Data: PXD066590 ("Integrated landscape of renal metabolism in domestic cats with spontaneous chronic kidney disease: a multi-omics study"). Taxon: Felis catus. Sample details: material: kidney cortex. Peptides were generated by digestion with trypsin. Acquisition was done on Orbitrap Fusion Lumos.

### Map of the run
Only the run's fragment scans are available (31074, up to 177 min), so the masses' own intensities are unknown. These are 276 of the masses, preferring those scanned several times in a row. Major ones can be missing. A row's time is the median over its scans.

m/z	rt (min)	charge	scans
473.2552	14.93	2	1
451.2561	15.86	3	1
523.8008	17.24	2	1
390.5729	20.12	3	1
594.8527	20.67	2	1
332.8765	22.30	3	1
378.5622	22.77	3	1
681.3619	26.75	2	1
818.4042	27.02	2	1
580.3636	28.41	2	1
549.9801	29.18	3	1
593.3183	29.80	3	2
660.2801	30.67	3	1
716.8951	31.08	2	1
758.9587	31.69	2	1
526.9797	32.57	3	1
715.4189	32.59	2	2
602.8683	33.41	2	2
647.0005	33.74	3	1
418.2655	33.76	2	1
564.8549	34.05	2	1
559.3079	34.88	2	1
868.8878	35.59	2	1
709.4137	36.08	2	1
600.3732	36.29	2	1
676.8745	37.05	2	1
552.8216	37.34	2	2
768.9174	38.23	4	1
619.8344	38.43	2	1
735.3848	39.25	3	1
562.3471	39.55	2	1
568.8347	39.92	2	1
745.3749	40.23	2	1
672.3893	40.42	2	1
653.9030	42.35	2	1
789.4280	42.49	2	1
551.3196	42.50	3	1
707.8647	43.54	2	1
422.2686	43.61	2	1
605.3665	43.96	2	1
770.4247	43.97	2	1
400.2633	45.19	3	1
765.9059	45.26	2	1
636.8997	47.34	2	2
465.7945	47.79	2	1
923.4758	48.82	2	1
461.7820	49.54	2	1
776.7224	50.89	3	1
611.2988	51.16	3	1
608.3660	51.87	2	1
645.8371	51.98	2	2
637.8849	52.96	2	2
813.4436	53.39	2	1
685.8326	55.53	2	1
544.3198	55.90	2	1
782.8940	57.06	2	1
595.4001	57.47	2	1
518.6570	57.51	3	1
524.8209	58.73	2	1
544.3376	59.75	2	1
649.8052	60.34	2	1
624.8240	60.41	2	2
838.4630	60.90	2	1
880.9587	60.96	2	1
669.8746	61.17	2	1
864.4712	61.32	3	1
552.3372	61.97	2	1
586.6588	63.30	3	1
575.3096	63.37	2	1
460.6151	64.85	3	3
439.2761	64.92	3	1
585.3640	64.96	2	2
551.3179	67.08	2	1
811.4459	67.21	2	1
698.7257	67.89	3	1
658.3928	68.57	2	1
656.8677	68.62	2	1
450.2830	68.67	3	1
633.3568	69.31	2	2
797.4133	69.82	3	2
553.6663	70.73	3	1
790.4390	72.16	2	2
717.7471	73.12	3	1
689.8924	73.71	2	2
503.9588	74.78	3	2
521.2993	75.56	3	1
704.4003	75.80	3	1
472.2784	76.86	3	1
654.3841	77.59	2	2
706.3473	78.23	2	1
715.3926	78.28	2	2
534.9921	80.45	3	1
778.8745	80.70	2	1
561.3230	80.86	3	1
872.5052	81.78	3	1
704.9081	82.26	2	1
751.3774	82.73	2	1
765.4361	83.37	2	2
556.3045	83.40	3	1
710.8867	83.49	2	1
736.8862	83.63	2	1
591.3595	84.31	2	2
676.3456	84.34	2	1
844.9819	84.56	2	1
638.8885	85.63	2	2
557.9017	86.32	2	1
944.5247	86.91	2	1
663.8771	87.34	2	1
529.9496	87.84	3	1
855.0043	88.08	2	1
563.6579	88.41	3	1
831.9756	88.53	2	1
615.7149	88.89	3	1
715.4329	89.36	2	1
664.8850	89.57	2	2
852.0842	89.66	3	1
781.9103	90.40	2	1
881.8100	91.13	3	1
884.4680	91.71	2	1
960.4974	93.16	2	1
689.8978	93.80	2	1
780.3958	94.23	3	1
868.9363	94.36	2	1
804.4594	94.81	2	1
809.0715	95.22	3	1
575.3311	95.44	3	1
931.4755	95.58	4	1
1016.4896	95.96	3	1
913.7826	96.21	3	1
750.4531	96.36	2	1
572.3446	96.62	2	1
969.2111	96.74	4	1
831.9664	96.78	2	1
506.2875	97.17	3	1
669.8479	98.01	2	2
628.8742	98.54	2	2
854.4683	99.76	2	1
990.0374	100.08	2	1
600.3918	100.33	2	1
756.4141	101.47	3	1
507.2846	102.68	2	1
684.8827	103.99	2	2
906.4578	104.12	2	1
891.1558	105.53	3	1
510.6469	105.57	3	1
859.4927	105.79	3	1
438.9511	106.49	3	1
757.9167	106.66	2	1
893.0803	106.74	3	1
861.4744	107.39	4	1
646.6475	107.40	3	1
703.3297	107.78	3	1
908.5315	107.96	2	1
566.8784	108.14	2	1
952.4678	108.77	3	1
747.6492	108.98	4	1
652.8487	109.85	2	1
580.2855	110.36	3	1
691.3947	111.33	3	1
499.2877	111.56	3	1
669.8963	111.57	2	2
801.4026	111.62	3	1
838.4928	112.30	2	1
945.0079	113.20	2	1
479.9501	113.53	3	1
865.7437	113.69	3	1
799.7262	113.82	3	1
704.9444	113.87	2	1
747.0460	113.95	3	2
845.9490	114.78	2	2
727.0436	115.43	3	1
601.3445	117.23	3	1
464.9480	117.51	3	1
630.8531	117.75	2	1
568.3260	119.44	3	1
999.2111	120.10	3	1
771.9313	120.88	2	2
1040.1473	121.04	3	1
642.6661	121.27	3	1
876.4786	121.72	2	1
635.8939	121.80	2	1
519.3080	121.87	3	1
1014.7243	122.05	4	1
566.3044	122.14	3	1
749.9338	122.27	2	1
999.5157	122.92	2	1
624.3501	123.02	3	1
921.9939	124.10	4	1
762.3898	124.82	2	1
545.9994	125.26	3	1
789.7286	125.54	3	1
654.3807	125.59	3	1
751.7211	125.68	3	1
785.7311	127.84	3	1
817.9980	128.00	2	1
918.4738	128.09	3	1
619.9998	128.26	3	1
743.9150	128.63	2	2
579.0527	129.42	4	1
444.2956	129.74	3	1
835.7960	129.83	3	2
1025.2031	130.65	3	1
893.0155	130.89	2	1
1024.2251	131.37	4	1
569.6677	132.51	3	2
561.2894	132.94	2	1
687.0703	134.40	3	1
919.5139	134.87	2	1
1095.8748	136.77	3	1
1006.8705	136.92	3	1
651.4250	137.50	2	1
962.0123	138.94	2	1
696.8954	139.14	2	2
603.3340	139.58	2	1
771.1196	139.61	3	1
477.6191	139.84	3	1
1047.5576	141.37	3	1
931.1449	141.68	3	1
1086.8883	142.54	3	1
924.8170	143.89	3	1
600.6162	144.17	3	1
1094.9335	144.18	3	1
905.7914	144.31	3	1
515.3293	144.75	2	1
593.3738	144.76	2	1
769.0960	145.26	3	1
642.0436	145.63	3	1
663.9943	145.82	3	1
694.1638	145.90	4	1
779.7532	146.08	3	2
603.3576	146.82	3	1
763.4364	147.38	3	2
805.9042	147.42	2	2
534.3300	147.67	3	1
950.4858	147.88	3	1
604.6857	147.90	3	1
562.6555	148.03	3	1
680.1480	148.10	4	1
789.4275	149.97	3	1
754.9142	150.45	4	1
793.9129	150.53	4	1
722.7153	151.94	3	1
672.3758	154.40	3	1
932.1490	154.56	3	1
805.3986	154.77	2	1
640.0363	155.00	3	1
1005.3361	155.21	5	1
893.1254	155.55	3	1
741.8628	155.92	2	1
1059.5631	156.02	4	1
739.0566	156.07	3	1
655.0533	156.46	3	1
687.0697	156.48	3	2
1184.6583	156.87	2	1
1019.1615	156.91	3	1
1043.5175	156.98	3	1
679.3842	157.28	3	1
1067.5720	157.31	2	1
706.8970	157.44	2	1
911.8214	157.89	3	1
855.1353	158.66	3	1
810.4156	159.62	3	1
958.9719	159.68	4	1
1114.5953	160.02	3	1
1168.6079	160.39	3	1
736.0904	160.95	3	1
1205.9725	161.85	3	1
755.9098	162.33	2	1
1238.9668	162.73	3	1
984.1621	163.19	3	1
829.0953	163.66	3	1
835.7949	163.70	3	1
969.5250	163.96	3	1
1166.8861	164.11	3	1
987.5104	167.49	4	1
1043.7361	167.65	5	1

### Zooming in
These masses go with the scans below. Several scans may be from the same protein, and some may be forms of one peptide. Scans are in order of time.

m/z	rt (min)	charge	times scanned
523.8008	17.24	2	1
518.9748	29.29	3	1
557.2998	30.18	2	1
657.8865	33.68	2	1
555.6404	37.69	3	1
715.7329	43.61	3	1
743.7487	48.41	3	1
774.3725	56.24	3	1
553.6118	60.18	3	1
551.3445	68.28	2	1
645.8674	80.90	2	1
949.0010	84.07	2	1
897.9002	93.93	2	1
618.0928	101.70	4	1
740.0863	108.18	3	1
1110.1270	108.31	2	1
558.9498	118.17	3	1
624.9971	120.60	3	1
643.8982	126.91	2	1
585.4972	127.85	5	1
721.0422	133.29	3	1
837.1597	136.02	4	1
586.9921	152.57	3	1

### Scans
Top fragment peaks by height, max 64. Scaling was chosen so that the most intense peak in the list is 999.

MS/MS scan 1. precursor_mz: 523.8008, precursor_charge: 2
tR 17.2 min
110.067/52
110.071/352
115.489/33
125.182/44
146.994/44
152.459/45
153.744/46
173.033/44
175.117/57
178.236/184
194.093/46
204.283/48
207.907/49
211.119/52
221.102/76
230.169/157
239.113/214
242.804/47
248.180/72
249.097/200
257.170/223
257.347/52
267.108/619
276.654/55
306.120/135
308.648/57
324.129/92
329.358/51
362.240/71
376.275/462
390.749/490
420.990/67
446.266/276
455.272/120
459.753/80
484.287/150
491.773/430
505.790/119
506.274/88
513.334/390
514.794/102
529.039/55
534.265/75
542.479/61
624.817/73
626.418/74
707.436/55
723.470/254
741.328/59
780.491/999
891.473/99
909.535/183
Putative IDs:
* HEGPLHK[+229.1629] (0.99)
Source protein: Angiotensin-converting enzyme 2 (ACE2, Q56H28)
Fragment ions:
- 110.071: imm. H
- 230.169: tag ion
- 239.113: a2
- 249.097: b2-H2O
- 267.108: b2
- 306.120: b3-H2O
- 324.129: b3
- 362.240: y4^2+
- 376.275: y1
- 390.749: y5^2+
- 446.266: y6-H2O^2+
- 455.272: y6^2+
- 506.274: a5
- 513.334: y2
- 514.794: p-H2O^2+
- 534.265: b5
- 626.418: y3
- 723.470: y4
- 780.491: y5
- 909.535: y6

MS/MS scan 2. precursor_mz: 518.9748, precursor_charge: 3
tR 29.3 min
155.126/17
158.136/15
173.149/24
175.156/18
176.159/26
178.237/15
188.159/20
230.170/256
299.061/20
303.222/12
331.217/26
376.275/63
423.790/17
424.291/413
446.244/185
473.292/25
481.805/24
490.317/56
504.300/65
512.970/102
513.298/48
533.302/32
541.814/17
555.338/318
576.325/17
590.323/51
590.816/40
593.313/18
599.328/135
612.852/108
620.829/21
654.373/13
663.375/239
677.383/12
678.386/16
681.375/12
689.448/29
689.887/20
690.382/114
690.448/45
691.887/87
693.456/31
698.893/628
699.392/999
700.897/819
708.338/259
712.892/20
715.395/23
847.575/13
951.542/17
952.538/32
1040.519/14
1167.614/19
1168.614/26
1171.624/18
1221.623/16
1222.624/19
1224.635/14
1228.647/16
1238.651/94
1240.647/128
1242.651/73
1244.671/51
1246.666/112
Putative IDs:
* [+229.1629]-TDFDK[+229.1629]NK[+229.1629] (0.99)
Source protein: Isocitrate dehydrogenase [NADP] (IDH2, A0ABI7YM89)
Fragment ions:
- 230.170: tag ion
- 303.222: a1
- 331.217: b1
- 376.275: y1
- 424.291: y3^2+
- 446.244: b2
- 473.292: y2-NH3
- 481.805: y4^2+
- 490.317: y2
- 512.970: p-H2O^3+
- 513.298: p-NH3^3+
- 533.302: b5^2+
- 555.338: y5^2+
- 590.323: b6^2+
- 593.313: b3
- 612.852: y6^2+
- 708.338: b4
- 847.575: y3

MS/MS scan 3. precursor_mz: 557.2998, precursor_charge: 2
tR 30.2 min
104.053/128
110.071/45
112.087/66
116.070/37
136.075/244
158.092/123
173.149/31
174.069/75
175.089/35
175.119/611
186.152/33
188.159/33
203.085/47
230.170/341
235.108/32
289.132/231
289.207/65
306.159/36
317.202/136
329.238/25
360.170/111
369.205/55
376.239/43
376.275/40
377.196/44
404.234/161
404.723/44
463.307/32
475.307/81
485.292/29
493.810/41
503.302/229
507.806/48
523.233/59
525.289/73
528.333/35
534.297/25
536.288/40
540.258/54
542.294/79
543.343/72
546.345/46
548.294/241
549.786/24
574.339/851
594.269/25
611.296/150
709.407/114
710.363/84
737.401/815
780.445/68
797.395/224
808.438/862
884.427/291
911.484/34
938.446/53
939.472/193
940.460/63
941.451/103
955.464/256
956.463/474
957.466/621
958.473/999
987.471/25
Putative IDs:
* [+229.1629]-SSVAYAMR (0.99)
Source protein: Angiotensin-converting enzyme 2 (ACE2, Q56H28)
Fragment ions:
- 104.053: imm. M
- 112.087: imm. R-NH3
- 136.075: imm. Y
- 158.092: y1-NH3
- 175.089: int AM-CO
- 175.119: y1
- 203.085: int AM
- 230.170: tag ion
- 235.108: int AY
- 289.132: y2-NH3
- 289.207: a1
- 306.159: y2
- 317.202: b1
- 360.170: y3-NH3
- 376.239: a2
- 377.196: y3
- 404.234: b2
- 475.307: a3
- 485.292: b3-H2O
- 503.302: b3
- 523.233: y4-NH3
- 540.258: y4
- 546.345: a4
- 548.294: p-H2O^2+
- 574.339: b4
- 594.269: y5-NH3
- 611.296: y5
- 709.407: a5
- 710.363: y6
- 737.401: b5
- 780.445: a6
- 797.395: y7
- 808.438: b6
- 911.484: a7
- 939.472: b7

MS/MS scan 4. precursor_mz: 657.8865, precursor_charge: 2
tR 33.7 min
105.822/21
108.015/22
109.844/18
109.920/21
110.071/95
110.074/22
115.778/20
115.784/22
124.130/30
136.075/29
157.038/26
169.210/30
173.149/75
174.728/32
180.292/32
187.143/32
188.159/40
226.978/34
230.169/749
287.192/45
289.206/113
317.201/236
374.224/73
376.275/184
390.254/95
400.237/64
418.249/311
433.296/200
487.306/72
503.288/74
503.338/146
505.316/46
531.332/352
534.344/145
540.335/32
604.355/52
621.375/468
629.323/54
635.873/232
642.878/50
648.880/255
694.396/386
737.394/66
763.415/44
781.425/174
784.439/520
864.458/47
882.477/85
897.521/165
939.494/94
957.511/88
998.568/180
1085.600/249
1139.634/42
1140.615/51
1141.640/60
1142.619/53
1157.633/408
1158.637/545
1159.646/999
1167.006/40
Putative IDs:
* [+229.1629]-STIYSTGK[+229.1629] (0.99)
Source protein: Angiotensin-converting enzyme 2 (ACE2, Q56H28)
Fragment ions:
- 136.075: imm. Y
- 230.169: tag ion
- 289.206: a1
- 317.201: b1
- 376.275: y1
- 390.254: a2
- 400.237: b2-H2O
- 418.249: b2
- 433.296: y2
- 503.338: a3
- 531.332: b3
- 534.344: y3
- 621.375: y4
- 648.880: p-H2O^2+
- 694.396: b4
- 763.415: b5-H2O
- 781.425: b5
- 784.439: y5
- 864.458: b6-H2O
- 882.477: b6
- 897.521: y6
- 939.494: b7
- 998.568: y7

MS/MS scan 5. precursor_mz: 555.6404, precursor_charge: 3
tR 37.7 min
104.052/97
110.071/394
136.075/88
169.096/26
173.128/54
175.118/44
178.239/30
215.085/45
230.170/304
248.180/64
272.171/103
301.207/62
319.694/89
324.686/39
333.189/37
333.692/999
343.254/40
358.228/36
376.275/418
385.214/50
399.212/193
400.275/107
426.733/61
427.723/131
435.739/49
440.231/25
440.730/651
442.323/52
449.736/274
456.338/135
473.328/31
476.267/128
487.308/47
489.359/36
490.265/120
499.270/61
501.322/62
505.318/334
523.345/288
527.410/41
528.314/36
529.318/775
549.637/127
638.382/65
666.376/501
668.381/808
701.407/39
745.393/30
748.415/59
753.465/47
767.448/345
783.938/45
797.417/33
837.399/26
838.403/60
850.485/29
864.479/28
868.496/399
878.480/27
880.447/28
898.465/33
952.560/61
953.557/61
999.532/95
Putative IDs:
* [+229.1629]-AVEHMTVYEK[+229.1629] (0.99)
Source protein: glycerophosphocholine cholinephosphodiesterase (ENPP6, A0ABI7WY19)
Fragment ions:
- 104.052: imm. M
- 110.071: imm. H
- 136.075: imm. Y
- 230.170: tag ion
- 301.207: b1
- 324.686: b4-H2O^2+
- 333.692: b4^2+
- 376.275: y1
- 399.212: b5^2+
- 400.275: b2
- 440.730: b6-H2O^2+
- 449.736: b6^2+
- 487.308: y2-H2O
- 490.265: b7-H2O^2+
- 499.270: b7^2+
- 501.322: a3
- 505.318: y2
- 529.318: b3
- 549.637: p-H2O^3+
- 638.382: a4
- 666.376: b4
- 668.381: y3
- 767.448: y4
- 797.417: b5
- 850.485: y5-H2O
- 868.496: y5
- 880.447: b6-H2O
- 898.465: b6
- 999.532: y6

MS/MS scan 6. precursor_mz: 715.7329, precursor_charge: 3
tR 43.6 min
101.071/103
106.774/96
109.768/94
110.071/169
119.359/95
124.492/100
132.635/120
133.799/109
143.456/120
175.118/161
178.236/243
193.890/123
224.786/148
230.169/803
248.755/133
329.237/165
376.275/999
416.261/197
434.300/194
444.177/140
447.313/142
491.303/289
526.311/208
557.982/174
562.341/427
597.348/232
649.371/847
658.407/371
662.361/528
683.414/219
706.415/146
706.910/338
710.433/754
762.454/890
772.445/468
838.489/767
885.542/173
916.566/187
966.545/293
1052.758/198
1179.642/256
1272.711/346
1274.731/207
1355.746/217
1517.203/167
Putative IDs:
* RQLQALQQSGSSVLSADK[+229.1629] (0.99)
Source protein: Angiotensin-converting enzyme 2 (ACE2, Q56H28)
Fragment ions:
- 101.071: imm. Q
- 230.169: tag ion
- 376.275: y1
- 491.303: y2
- 526.311: b4
- 562.341: y3
- 597.348: b5
- 649.371: y4
- 710.433: b6
- 762.454: y5
- 838.489: b7
- 966.545: b8
- 1179.642: y10

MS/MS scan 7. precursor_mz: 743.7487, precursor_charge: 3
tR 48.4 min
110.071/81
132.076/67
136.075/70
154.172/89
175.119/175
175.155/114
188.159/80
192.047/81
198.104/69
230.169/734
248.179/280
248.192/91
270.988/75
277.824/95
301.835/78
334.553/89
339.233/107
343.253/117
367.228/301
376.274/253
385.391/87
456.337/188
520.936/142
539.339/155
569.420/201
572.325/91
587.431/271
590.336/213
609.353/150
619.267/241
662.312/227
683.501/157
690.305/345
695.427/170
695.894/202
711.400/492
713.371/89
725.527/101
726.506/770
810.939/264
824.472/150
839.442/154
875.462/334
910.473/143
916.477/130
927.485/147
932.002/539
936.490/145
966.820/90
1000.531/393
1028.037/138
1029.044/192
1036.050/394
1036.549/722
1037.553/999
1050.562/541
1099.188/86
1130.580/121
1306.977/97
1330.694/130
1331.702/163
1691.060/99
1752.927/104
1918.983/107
Putative IDs:
* [+229.1629]-HLETEALRPEEGVYK[+229.1629] (0.99)
Source protein: Cytoskeleton associated protein 4 (CKAP4, A0ABI7ZVG0)
Fragment ions:
- 110.071: imm. H
- 136.075: imm. Y
- 230.169: tag ion
- 339.233: a1
- 367.228: b1
- 376.274: y1
- 539.339: y2
- 590.336: b8^2+
- 609.353: b3
- 695.427: y4
- 695.894: y10^2+
- 810.939: y12^2+
- 824.472: y5
- 839.442: b5
- 875.462: y13^2+
- 910.473: b6
- 927.485: b14^2+
- 932.002: y14^2+
- 936.490: y6-NH3
- 1050.562: y7

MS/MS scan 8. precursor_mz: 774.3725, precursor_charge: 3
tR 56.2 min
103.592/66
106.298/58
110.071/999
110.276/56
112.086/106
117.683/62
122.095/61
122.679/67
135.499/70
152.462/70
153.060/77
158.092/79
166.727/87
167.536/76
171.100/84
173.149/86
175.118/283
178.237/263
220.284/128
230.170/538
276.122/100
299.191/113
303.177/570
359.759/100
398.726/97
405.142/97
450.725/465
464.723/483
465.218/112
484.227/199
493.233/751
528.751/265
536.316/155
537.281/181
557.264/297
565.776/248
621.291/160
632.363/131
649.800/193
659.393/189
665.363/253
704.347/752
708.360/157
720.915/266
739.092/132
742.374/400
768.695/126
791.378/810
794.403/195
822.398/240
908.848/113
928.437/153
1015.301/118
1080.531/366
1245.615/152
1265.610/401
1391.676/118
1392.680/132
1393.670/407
Putative IDs:
* [+229.1629]-VMEDSHGAGQGQTEELTFR (0.99)
Source protein: Fibulin 2 (FBLN2, A0ABI7XDU6)
Fragment ions:
- 110.071: imm. H
- 112.086: imm. R-NH3
- 158.092: y1-NH3
- 175.118: y1
- 230.170: tag ion
- 464.723: b6^2+
- 484.227: b7-H2O^2+
- 493.233: b7^2+
- 528.751: b8^2+
- 536.316: y4
- 557.264: b9^2+
- 621.291: b10^2+
- 649.800: b11^2+
- 665.363: y5
- 704.347: b4
- 768.695: p-NH3^3+
- 791.378: b5
- 794.403: y6
- 928.437: b6
- 1080.531: y9
- 1265.610: y11
- 1393.670: y13

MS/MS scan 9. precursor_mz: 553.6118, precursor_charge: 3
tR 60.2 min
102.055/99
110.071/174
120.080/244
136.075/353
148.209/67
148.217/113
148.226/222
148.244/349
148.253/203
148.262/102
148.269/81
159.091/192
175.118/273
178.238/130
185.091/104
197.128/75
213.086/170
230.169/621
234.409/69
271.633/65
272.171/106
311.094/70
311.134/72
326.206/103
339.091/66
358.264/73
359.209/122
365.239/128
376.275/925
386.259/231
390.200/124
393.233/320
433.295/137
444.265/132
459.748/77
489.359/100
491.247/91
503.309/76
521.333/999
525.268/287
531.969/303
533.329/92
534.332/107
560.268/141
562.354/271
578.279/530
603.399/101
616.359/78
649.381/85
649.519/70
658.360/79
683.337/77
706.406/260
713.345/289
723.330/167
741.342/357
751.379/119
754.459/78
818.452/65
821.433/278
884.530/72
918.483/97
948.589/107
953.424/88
Putative IDs:
* [+229.1629]-C[+57.0215]TSYPDGSWK[+229.1629] (0.99)
Source protein: Thrombospondin 1 (THBS1, A0ABI7YQD1)
Fragment ions:
- 136.075: imm. Y
- 159.091: imm. W
- 230.169: tag ion
- 358.264: y1-H2O
- 376.275: y1
- 390.200: b1
- 459.748: y6^2+
- 491.247: b2
- 560.268: b3-H2O
- 562.354: y2
- 578.279: b3
- 649.381: y3
- 706.406: y4
- 713.345: a4
- 723.330: b4-H2O
- 741.342: b4
- 821.433: y5
- 918.483: y6
- 953.424: b6

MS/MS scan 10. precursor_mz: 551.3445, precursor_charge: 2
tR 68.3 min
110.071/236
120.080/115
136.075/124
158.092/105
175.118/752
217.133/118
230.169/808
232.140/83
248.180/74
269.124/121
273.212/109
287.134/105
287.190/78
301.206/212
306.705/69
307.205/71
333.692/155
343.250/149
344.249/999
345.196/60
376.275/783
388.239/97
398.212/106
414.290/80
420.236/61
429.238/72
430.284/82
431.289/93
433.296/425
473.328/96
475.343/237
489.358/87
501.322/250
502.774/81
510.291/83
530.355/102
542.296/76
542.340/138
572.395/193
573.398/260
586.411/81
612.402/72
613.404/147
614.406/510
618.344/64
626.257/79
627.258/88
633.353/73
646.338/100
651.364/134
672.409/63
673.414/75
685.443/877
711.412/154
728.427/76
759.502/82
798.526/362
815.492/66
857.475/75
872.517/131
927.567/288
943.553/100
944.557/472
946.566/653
Putative IDs:
* [+229.1629]-GTLLAIER (0.99)
Source protein: Thrombospondin 1 (THBS1, A0ABI7YQD1)
Fragment ions:
- 158.092: y1-NH3
- 175.118: y1
- 230.169: tag ion
- 287.134: y2-NH3
- 287.190: b1
- 388.239: b2
- 473.328: a3
- 501.322: b3
- 542.340: p-H2O^2+
- 586.411: a4
- 614.406: b4
- 685.443: b5
- 798.526: b6
- 815.492: y7
- 927.567: b7

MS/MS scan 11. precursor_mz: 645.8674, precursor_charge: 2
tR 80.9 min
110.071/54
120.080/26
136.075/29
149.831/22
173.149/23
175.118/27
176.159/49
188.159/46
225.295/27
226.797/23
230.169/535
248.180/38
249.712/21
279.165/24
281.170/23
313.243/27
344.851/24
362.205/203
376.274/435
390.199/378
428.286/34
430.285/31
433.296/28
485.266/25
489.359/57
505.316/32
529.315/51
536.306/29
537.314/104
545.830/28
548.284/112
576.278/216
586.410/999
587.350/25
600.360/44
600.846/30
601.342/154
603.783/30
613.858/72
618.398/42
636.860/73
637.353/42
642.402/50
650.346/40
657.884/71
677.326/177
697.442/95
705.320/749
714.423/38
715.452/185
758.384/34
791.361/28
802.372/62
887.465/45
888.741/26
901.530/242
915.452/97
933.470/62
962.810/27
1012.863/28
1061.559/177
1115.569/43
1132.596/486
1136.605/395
Putative IDs:
* AVQYNEPLK[+229.1629] (0.85)
Source protein: S1 motif domain-containing protein (PDCD11, A0ABI7VYH1)
Fragment ions:
- 136.075: imm. Y
- 230.169: tag ion
- 376.274: y1
- 489.359: y2
- 548.284: a5
- 576.278: b5
- 586.410: y3
- 601.342: y8-H2O^2+
- 636.860: p-H2O^2+
- 637.353: p-NH3^2+
- 677.326: a6
- 697.442: y4-H2O
- 705.320: b6
- 715.452: y4
- 802.372: b7
- 887.465: a8
- 915.452: b8

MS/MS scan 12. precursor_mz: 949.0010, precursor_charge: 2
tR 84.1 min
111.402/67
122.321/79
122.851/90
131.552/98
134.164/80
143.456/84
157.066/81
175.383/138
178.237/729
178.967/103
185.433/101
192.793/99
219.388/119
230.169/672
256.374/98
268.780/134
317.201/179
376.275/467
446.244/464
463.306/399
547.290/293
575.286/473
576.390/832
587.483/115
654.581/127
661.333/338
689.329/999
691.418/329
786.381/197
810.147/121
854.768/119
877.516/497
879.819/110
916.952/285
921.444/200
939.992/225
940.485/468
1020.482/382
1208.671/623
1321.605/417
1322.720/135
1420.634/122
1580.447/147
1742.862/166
Putative IDs:
* [+229.1629]-SEENPYASVDLSK[+229.1629] (0.99)
Source protein: Angiotensin-converting enzyme 2 (ACE2, Q56H28)
Fragment ions:
- 230.169: tag ion
- 317.201: b1
- 376.275: y1
- 446.244: b2
- 463.306: y2
- 547.290: a3
- 575.286: b3
- 576.390: y3
- 661.333: a4
- 689.329: b4
- 691.418: y4
- 786.381: b5
- 877.516: y6
- 939.992: p-H2O^2+
- 940.485: p-NH3^2+
- 1020.482: b7
- 1208.671: y9
- 1321.605: b10
- 1322.720: y10

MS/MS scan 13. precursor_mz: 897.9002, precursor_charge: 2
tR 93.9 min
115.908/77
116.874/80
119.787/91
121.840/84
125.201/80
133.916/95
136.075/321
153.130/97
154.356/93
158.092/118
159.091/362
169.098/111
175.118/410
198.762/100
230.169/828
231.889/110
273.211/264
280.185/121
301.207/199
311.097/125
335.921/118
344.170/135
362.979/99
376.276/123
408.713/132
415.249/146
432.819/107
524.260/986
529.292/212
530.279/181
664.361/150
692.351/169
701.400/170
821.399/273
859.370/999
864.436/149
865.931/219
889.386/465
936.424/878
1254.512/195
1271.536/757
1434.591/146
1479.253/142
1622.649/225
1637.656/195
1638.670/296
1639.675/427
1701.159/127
Putative IDs:
* [+229.1629]-ANNYEDYGDYWR (0.99)
Source protein: Angiotensin-converting enzyme 2 (ACE2, Q56H28)
Fragment ions:
- 136.075: imm. Y
- 158.092: y1-NH3
- 159.091: imm. W
- 175.118: y1
- 230.169: tag ion
- 273.211: a1
- 301.207: b1
- 344.170: y2-NH3
- 415.249: b2
- 524.260: y3
- 529.292: b3
- 664.361: a4
- 692.351: b4
- 821.399: b5
- 859.370: y6
- 889.386: p-NH3^2+
- 936.424: b6
- 1254.512: b9-NH3
- 1271.536: b9
- 1434.591: b10

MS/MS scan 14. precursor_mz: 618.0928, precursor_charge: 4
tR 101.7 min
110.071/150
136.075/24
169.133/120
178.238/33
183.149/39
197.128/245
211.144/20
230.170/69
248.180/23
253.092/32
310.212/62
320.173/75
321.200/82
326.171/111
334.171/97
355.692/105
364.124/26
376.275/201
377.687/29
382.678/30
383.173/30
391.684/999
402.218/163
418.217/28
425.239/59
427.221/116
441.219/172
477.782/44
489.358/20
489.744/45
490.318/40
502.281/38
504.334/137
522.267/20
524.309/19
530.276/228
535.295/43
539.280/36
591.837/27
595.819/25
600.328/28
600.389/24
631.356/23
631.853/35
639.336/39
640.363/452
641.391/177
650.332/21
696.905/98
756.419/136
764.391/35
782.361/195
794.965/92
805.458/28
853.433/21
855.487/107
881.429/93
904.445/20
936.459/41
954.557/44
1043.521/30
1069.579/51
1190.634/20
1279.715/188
Putative IDs:
* [+229.1629]-GDQHDVPVIPLDVVDHQK[+229.1629] (0.99)
Source protein: Caspase-6 (CASP6, A0ABI7Y3V9)
Fragment ions:
- 110.071: imm. H
- 169.133: int VP-CO
- 183.149: int IP-CO
- 197.128: int VP
- 211.144: int IP
- 230.170: tag ion
- 253.092: int HD
- 310.212: int PVI
- 321.200: y3^2+
- 326.171: int PLD
- 334.171: b4^2+
- 376.275: y1
- 382.678: b5-H2O^2+
- 383.173: b5-NH3^2+
- 391.684: b5^2+
- 402.218: b2
- 425.239: int PLDV
- 441.219: b6^2+
- 477.782: y6^2+
- 489.744: b7^2+
- 502.281: a3
- 504.334: y2
- 524.309: int PLDVV
- 530.276: b3
- 535.295: y7^2+
- 539.280: b8^2+
- 591.837: y8^2+
- 595.819: b9^2+
- 631.356: y9-H2O^2+
- 631.853: y9-NH3^2+
- 639.336: int PLDVVD
- 640.363: y9^2+
- 641.391: y3
- 696.905: y10^2+
- 756.419: y4
- 782.361: b5
- 794.965: y12^2+
- 853.433: a6
- 855.487: y5
- 881.429: b6
- 954.557: y6
- 1069.579: y7
- 1190.634: b9
- 1279.715: y9

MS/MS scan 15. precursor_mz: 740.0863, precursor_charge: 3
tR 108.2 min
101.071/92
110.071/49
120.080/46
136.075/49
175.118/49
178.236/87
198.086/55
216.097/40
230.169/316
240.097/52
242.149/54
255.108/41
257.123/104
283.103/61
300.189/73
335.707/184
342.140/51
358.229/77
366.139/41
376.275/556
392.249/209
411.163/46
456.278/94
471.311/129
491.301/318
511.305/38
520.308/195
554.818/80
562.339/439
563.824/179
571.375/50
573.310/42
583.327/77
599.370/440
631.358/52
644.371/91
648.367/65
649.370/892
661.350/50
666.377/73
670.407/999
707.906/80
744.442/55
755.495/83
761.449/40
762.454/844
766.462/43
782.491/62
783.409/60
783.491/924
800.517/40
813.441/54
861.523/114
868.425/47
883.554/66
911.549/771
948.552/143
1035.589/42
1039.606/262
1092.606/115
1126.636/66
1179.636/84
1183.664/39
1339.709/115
Relative to scan 6, this peptide measures about 73.06 Da heavier. The peaks in common include that scan's y1, y2, y3, y4, y5 and y10. Shifted by that mass: scan 6's b4 to 599.370 (b3 here), b5 to 670.407 (b4 here), b6 to 783.491 (b5 here), b7 to 911.549 (b6 here), b8 to 1039.606 (b7 here).
Putative IDs:
* [+229.1629]-QLQALQQSGSSVLSADK[+229.1629] (0.99)
Source protein: Angiotensin-converting enzyme 2 (ACE2, Q56H28)
Fragment ions:
- 101.071: imm. Q
- 198.086: int QS-H2O
- 216.097: int QS
- 230.169: tag ion
- 242.149: int LQ
- 257.123: int QQ
- 300.189: int SVL
- 358.229: b1
- 376.275: y1
- 471.311: b2
- 491.301: y2
- 562.339: y3
- 571.375: a3
- 599.370: b3
- 631.358: y4-H2O
- 649.370: y4
- 670.407: b4
- 744.442: y5-H2O
- 755.495: a5
- 762.454: y5
- 766.462: b5-NH3
- 783.491: b5
- 861.523: y6
- 883.554: a6
- 911.549: b6
- 948.552: y7
- 1035.589: y8
- 1039.606: b7
- 1092.606: y9
- 1126.636: b8
- 1179.636: y10
- 1183.664: b9
- 1339.709: b11-H2O

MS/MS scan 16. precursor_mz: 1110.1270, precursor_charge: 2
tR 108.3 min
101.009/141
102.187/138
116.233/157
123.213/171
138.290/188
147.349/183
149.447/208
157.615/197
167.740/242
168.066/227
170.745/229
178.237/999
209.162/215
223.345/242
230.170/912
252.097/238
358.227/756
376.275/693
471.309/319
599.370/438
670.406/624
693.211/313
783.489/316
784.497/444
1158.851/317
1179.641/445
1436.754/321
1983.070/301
Putative IDs:
* [+229.1629]-QLQALQQSGSSVLSADK[+229.1629] as its M+1 isotope (0.90)
Source protein: Angiotensin-converting enzyme 2 (ACE2, Q56H28)
Fragment ions:
- 230.170: tag ion
- 358.227: b1
- 376.275: y1
- 471.309: b2
- 599.370: b3
- 670.406: b4
- 783.489: b5
- 784.497: b5 M+1
- 1179.641: y10

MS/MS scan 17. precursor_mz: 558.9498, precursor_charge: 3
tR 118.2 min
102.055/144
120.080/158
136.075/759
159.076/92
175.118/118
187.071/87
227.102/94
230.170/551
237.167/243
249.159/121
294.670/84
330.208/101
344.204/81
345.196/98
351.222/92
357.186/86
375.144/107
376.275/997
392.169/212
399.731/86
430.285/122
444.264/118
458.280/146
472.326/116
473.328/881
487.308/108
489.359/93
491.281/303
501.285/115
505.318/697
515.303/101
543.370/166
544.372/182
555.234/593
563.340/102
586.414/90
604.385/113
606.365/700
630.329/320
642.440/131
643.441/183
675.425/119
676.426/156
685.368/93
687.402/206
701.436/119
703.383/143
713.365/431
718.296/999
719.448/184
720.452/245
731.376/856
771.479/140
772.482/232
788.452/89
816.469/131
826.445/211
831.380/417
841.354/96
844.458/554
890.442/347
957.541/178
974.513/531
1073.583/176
Putative IDs:
* [+229.1629]-DVGETLLYYGC[+57.0215]R (0.99)
Source protein: NADPH--cytochrome P450 reductase (POR, A0ABI7WFQ3)
Fragment ions:
- 102.055: imm. E
- 136.075: imm. Y
- 175.118: y1
- 230.170: tag ion
- 345.196: b1
- 375.144: y3-NH3
- 392.169: y3
- 444.264: b2
- 501.285: b3
- 555.234: y4
- 630.329: b4
- 703.383: a5
- 713.365: b5-H2O
- 718.296: y5
- 731.376: b5
- 816.469: a6
- 826.445: b6-H2O
- 831.380: y6
- 844.458: b6
- 957.541: b7

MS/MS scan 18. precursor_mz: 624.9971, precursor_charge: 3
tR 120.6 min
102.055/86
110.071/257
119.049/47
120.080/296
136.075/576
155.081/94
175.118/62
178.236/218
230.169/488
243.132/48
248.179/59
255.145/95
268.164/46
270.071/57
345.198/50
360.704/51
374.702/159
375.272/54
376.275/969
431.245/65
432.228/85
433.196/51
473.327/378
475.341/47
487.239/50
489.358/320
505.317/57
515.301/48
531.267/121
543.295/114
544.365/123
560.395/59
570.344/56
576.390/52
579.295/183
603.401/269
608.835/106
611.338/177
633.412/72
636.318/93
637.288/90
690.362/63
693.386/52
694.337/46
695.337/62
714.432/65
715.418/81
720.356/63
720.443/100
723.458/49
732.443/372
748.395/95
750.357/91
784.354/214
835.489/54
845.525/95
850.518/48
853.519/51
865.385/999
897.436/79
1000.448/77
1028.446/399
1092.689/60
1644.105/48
Putative IDs:
* [+229.1629]-DSFGNDYIENLK[+229.1629] (0.99)
Source protein: Ribokinase (RBKS, A0ABI7X180)
Fragment ions:
- 102.055: imm. E
- 120.080: imm. F
- 136.075: imm. Y
- 230.169: tag ion
- 243.132: int IE
- 345.198: b1
- 376.275: y1
- 432.228: b2
- 489.358: y2
- 579.295: b3
- 603.401: y3
- 636.318: b4
- 714.432: y4-H2O
- 715.418: y4-NH3
- 732.443: y4
- 750.357: b5
- 845.525: y5
- 865.385: b6
- 1000.448: a7
- 1028.446: b7

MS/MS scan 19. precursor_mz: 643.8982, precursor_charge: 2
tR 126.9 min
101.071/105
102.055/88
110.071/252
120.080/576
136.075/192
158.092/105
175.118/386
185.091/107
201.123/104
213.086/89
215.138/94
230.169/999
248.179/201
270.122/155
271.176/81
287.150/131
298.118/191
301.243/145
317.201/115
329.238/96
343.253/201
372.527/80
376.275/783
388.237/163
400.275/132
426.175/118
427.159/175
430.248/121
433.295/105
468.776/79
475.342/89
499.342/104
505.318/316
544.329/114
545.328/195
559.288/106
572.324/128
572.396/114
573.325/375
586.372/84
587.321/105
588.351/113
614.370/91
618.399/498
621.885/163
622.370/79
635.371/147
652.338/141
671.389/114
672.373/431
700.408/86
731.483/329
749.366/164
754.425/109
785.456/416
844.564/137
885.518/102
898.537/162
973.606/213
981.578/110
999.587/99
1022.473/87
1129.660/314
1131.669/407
Putative IDs:
* [+229.1629]-AEELLLTIR (0.99)
Source protein: Caspase-6 (CASP6, A0ABI7Y3V9)
Fragment ions:
- 102.055: imm. E
- 158.092: y1-NH3
- 175.118: y1
- 230.169: tag ion
- 271.176: y2-NH3
- 430.248: b2
- 559.288: b3
- 672.373: b4
- 785.456: b5
- 898.537: b6
- 981.578: b7-H2O
- 999.587: b7

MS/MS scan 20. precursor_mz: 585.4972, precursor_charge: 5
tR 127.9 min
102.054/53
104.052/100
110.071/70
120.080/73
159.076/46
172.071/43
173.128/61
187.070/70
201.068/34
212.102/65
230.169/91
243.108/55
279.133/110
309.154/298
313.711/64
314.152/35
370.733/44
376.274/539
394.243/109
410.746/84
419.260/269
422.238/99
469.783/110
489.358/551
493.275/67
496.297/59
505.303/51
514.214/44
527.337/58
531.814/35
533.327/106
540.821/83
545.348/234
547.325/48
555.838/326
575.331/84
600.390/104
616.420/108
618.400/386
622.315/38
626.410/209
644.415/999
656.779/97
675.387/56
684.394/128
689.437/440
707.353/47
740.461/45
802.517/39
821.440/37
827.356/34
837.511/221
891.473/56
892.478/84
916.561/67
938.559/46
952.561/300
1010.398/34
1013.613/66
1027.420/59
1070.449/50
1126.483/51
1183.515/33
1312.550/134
Putative IDs:
* NGANEGFHEAVGEIMSLSAATPNHLK[+229.1629] (0.99)
Source protein: Angiotensin-converting enzyme 2 (ACE2, Q56H28)
Fragment ions:
- 102.054: imm. E
- 104.052: imm. M
- 110.071: imm. H
- 120.080: imm. F
- 159.076: int SA
- 172.071: b2
- 187.070: int EG
- 212.102: int PN
- 230.169: tag ion
- 243.108: b3
- 313.711: y3^2+
- 370.733: y4^2+
- 376.274: y1
- 410.746: y5-NH3^2+
- 419.260: y5^2+
- 469.783: y6^2+
- 489.358: y2
- 496.297: y7-H2O^2+
- 505.303: y7^2+
- 514.214: b10^2+
- 531.814: y8-H2O^2+
- 540.821: y8^2+
- 575.331: y9-H2O^2+
- 656.779: b13^2+
- 675.387: y11-H2O^2+
- 684.394: y11^2+
- 740.461: y4
- 837.511: y5
- 938.559: y6
- 1010.398: b10-NH3
- 1027.420: b10
- 1126.483: b11
- 1183.515: b12
- 1312.550: b13

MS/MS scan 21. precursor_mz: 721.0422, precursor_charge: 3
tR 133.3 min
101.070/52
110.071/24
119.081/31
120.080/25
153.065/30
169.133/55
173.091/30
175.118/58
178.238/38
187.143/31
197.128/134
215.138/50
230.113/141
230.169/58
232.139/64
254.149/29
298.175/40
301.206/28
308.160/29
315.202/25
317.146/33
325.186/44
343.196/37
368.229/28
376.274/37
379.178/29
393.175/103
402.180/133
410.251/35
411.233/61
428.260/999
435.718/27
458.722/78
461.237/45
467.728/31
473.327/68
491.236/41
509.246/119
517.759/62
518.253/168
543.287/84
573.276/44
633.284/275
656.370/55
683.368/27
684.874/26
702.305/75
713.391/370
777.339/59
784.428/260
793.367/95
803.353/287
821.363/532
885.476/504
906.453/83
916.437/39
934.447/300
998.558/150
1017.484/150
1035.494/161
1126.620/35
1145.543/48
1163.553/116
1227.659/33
Putative IDs:
* [+229.1629]-AC[+57.0215]GDSTLTQITAGLDPVGR (0.99)
Source protein: G protein subunit beta 2 (GNB2, A0ABI7WBD1)
Fragment ions:
- 101.070: imm. Q
- 169.133: int PV-CO
- 173.091: int TA
- 175.118: y1
- 187.143: int TL-CO
- 197.128: int PV
- 215.138: int TL
- 230.113: int TQ
- 230.169: tag ion
- 232.139: y2
- 254.149: int PVG
- 301.206: b1
- 325.186: int LTQ-H2O
- 343.196: int LTQ
- 410.251: y4-H2O
- 411.233: y4-NH3
- 428.260: y4
- 461.237: b2
- 518.253: b3
- 543.287: y5
- 633.284: b4
- 656.370: y6
- 702.305: b5-H2O
- 713.391: y7
- 784.428: y8
- 793.367: a6
- 803.353: b6-H2O
- 821.363: b6
- 885.476: y9
- 906.453: a7
- 916.437: b7-H2O
- 934.447: b7
- 998.558: y10
- 1017.484: b8-H2O
- 1035.494: b8
- 1126.620: y11
- 1145.543: b9-H2O
- 1163.553: b9
- 1227.659: y12

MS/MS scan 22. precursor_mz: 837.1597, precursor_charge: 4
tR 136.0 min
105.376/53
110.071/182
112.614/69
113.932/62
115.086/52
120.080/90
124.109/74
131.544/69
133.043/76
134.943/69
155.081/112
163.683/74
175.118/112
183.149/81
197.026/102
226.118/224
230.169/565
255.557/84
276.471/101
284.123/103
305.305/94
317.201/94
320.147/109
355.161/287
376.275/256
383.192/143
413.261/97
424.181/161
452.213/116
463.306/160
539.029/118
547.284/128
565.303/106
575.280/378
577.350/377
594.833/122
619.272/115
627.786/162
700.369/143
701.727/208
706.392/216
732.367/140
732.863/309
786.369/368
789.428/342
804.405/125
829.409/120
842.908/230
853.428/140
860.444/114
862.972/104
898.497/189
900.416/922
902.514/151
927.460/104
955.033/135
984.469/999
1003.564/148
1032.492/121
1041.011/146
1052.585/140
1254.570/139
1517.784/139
Putative IDs:
* [+229.1629]-AC[+57.0215]NPNNPQEC[+57.0215]LLLEPGLDDIM[+15.9949]ENSK[+229.1629] (0.90)
Source protein: Angiotensin-converting enzyme 2 (ACE2, Q56H28)
Fragment ions:
- 133.043: imm. C(cam)
- 230.169: tag ion
- 284.123: int EPG
- 355.161: int PQE
- 376.275: y1
- 383.192: int PGLD
- 463.306: y2
- 547.284: a3
- 575.280: b3
- 577.350: y3
- 700.369: y11-CH4SO^2+
- 706.392: y4
- 732.367: y11^2+
- 786.369: b5
- 789.428: y5-CH4SO
- 853.428: y5
- 900.416: b6
- 902.514: y6-CH4SO
- 1254.570: b9

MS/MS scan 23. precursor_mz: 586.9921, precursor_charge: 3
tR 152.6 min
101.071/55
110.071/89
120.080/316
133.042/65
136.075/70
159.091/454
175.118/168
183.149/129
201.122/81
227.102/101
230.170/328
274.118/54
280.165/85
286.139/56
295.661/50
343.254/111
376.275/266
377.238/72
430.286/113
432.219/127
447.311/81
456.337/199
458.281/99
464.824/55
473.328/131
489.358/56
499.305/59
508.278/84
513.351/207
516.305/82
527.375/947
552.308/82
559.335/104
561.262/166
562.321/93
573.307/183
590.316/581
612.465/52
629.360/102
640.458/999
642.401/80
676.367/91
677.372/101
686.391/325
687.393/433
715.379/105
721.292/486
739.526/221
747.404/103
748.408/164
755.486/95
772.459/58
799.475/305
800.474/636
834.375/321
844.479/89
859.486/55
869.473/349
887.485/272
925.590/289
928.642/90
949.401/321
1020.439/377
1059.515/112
Putative IDs:
* [+229.1629]-LLAIVADLC[+57.0215]EQER (0.99)
Source protein: Ankyrin repeat and FYVE domain containing 1 (ANKFY1, A0ABI7XGR6)
Fragment ions:
- 101.071: imm. Q
- 133.042: imm. C(cam)
- 175.118: y1
- 230.170: tag ion
- 286.139: int VAD
- 343.254: b1
- 432.219: y3
- 456.337: b2
- 527.375: b3
- 561.262: y4
- 612.465: a4
- 640.458: b4
- 721.292: y5
- 739.526: b5
- 834.375: y6
- 925.590: b7
- 949.401: y7
- 1020.439: y8

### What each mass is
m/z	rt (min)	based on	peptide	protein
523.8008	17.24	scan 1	HEGPLHK[+229.1629]	ACE2
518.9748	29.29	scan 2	[+229.1629]-TDFDK[+229.1629]NK[+229.1629]	IDH2
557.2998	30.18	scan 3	[+229.1629]-SSVAYAMR	ACE2
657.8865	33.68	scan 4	[+229.1629]-STIYSTGK[+229.1629]	ACE2
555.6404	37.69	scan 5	[+229.1629]-AVEHMTVYEK[+229.1629]	ENPP6
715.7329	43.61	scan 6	RQLQALQQSGSSVLSADK[+229.1629]	ACE2
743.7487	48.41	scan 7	[+229.1629]-HLETEALRPEEGVYK[+229.1629]	CKAP4
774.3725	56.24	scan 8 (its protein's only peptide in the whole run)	[+229.1629]-VMEDSHGAGQGQTEELTFR	FBLN2 (rests on one peptide)
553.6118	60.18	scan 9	[+229.1629]-C[+57.0215]TSYPDGSWK[+229.1629]	THBS1
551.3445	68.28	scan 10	[+229.1629]-GTLLAIER	THBS1
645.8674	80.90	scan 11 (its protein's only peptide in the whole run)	AVQYNEPLK[+229.1629]	PDCD11 (rests on one peptide)
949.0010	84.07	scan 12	[+229.1629]-SEENPYASVDLSK[+229.1629]	ACE2
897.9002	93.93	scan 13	[+229.1629]-ANNYEDYGDYWR	ACE2
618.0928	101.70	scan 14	[+229.1629]-GDQHDVPVIPLDVVDHQK[+229.1629]	CASP6
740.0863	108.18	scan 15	[+229.1629]-QLQALQQSGSSVLSADK[+229.1629]	ACE2
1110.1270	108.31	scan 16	[+229.1629]-QLQALQQSGSSVLSADK[+229.1629] as its M+1 isotope	ACE2
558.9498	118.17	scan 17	[+229.1629]-DVGETLLYYGC[+57.0215]R	POR
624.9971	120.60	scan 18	[+229.1629]-DSFGNDYIENLK[+229.1629]	RBKS
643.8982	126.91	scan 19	[+229.1629]-AEELLLTIR	CASP6
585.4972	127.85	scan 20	NGANEGFHEAVGEIMSLSAATPNHLK[+229.1629]	ACE2
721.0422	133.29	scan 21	[+229.1629]-AC[+57.0215]GDSTLTQITAGLDPVGR	GNB2
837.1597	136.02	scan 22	[+229.1629]-AC[+57.0215]NPNNPQEC[+57.0215]LLLEPGLDDIM[+15.9949]ENSK[+229.1629]	ACE2
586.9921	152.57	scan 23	[+229.1629]-LLAIVADLC[+57.0215]EQER	ANKFY1

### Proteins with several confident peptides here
- Scans 1, 3, 4, 6, 12, 13, 15, 16, 20 and 22: 9 peptides of Angiotensin-converting enzyme 2 (ACE2, Q56H28). These scans cover residues 95-112, 124-156, 193-204, 394-419, 535-541, 645-652 and 776-788 of its 805 residues.
- Scans 9 and 10: 2 peptides of Thrombospondin 1 (THBS1, A0ABI7YQD1). These scans cover residues 102-109 and 562-571 of its 1170 residues.
- Scans 14 and 19: 2 peptides of Caspase-6 (CASP6, A0ABI7Y3V9). These scans cover residues 110-118 and 182-199 of its 310 residues.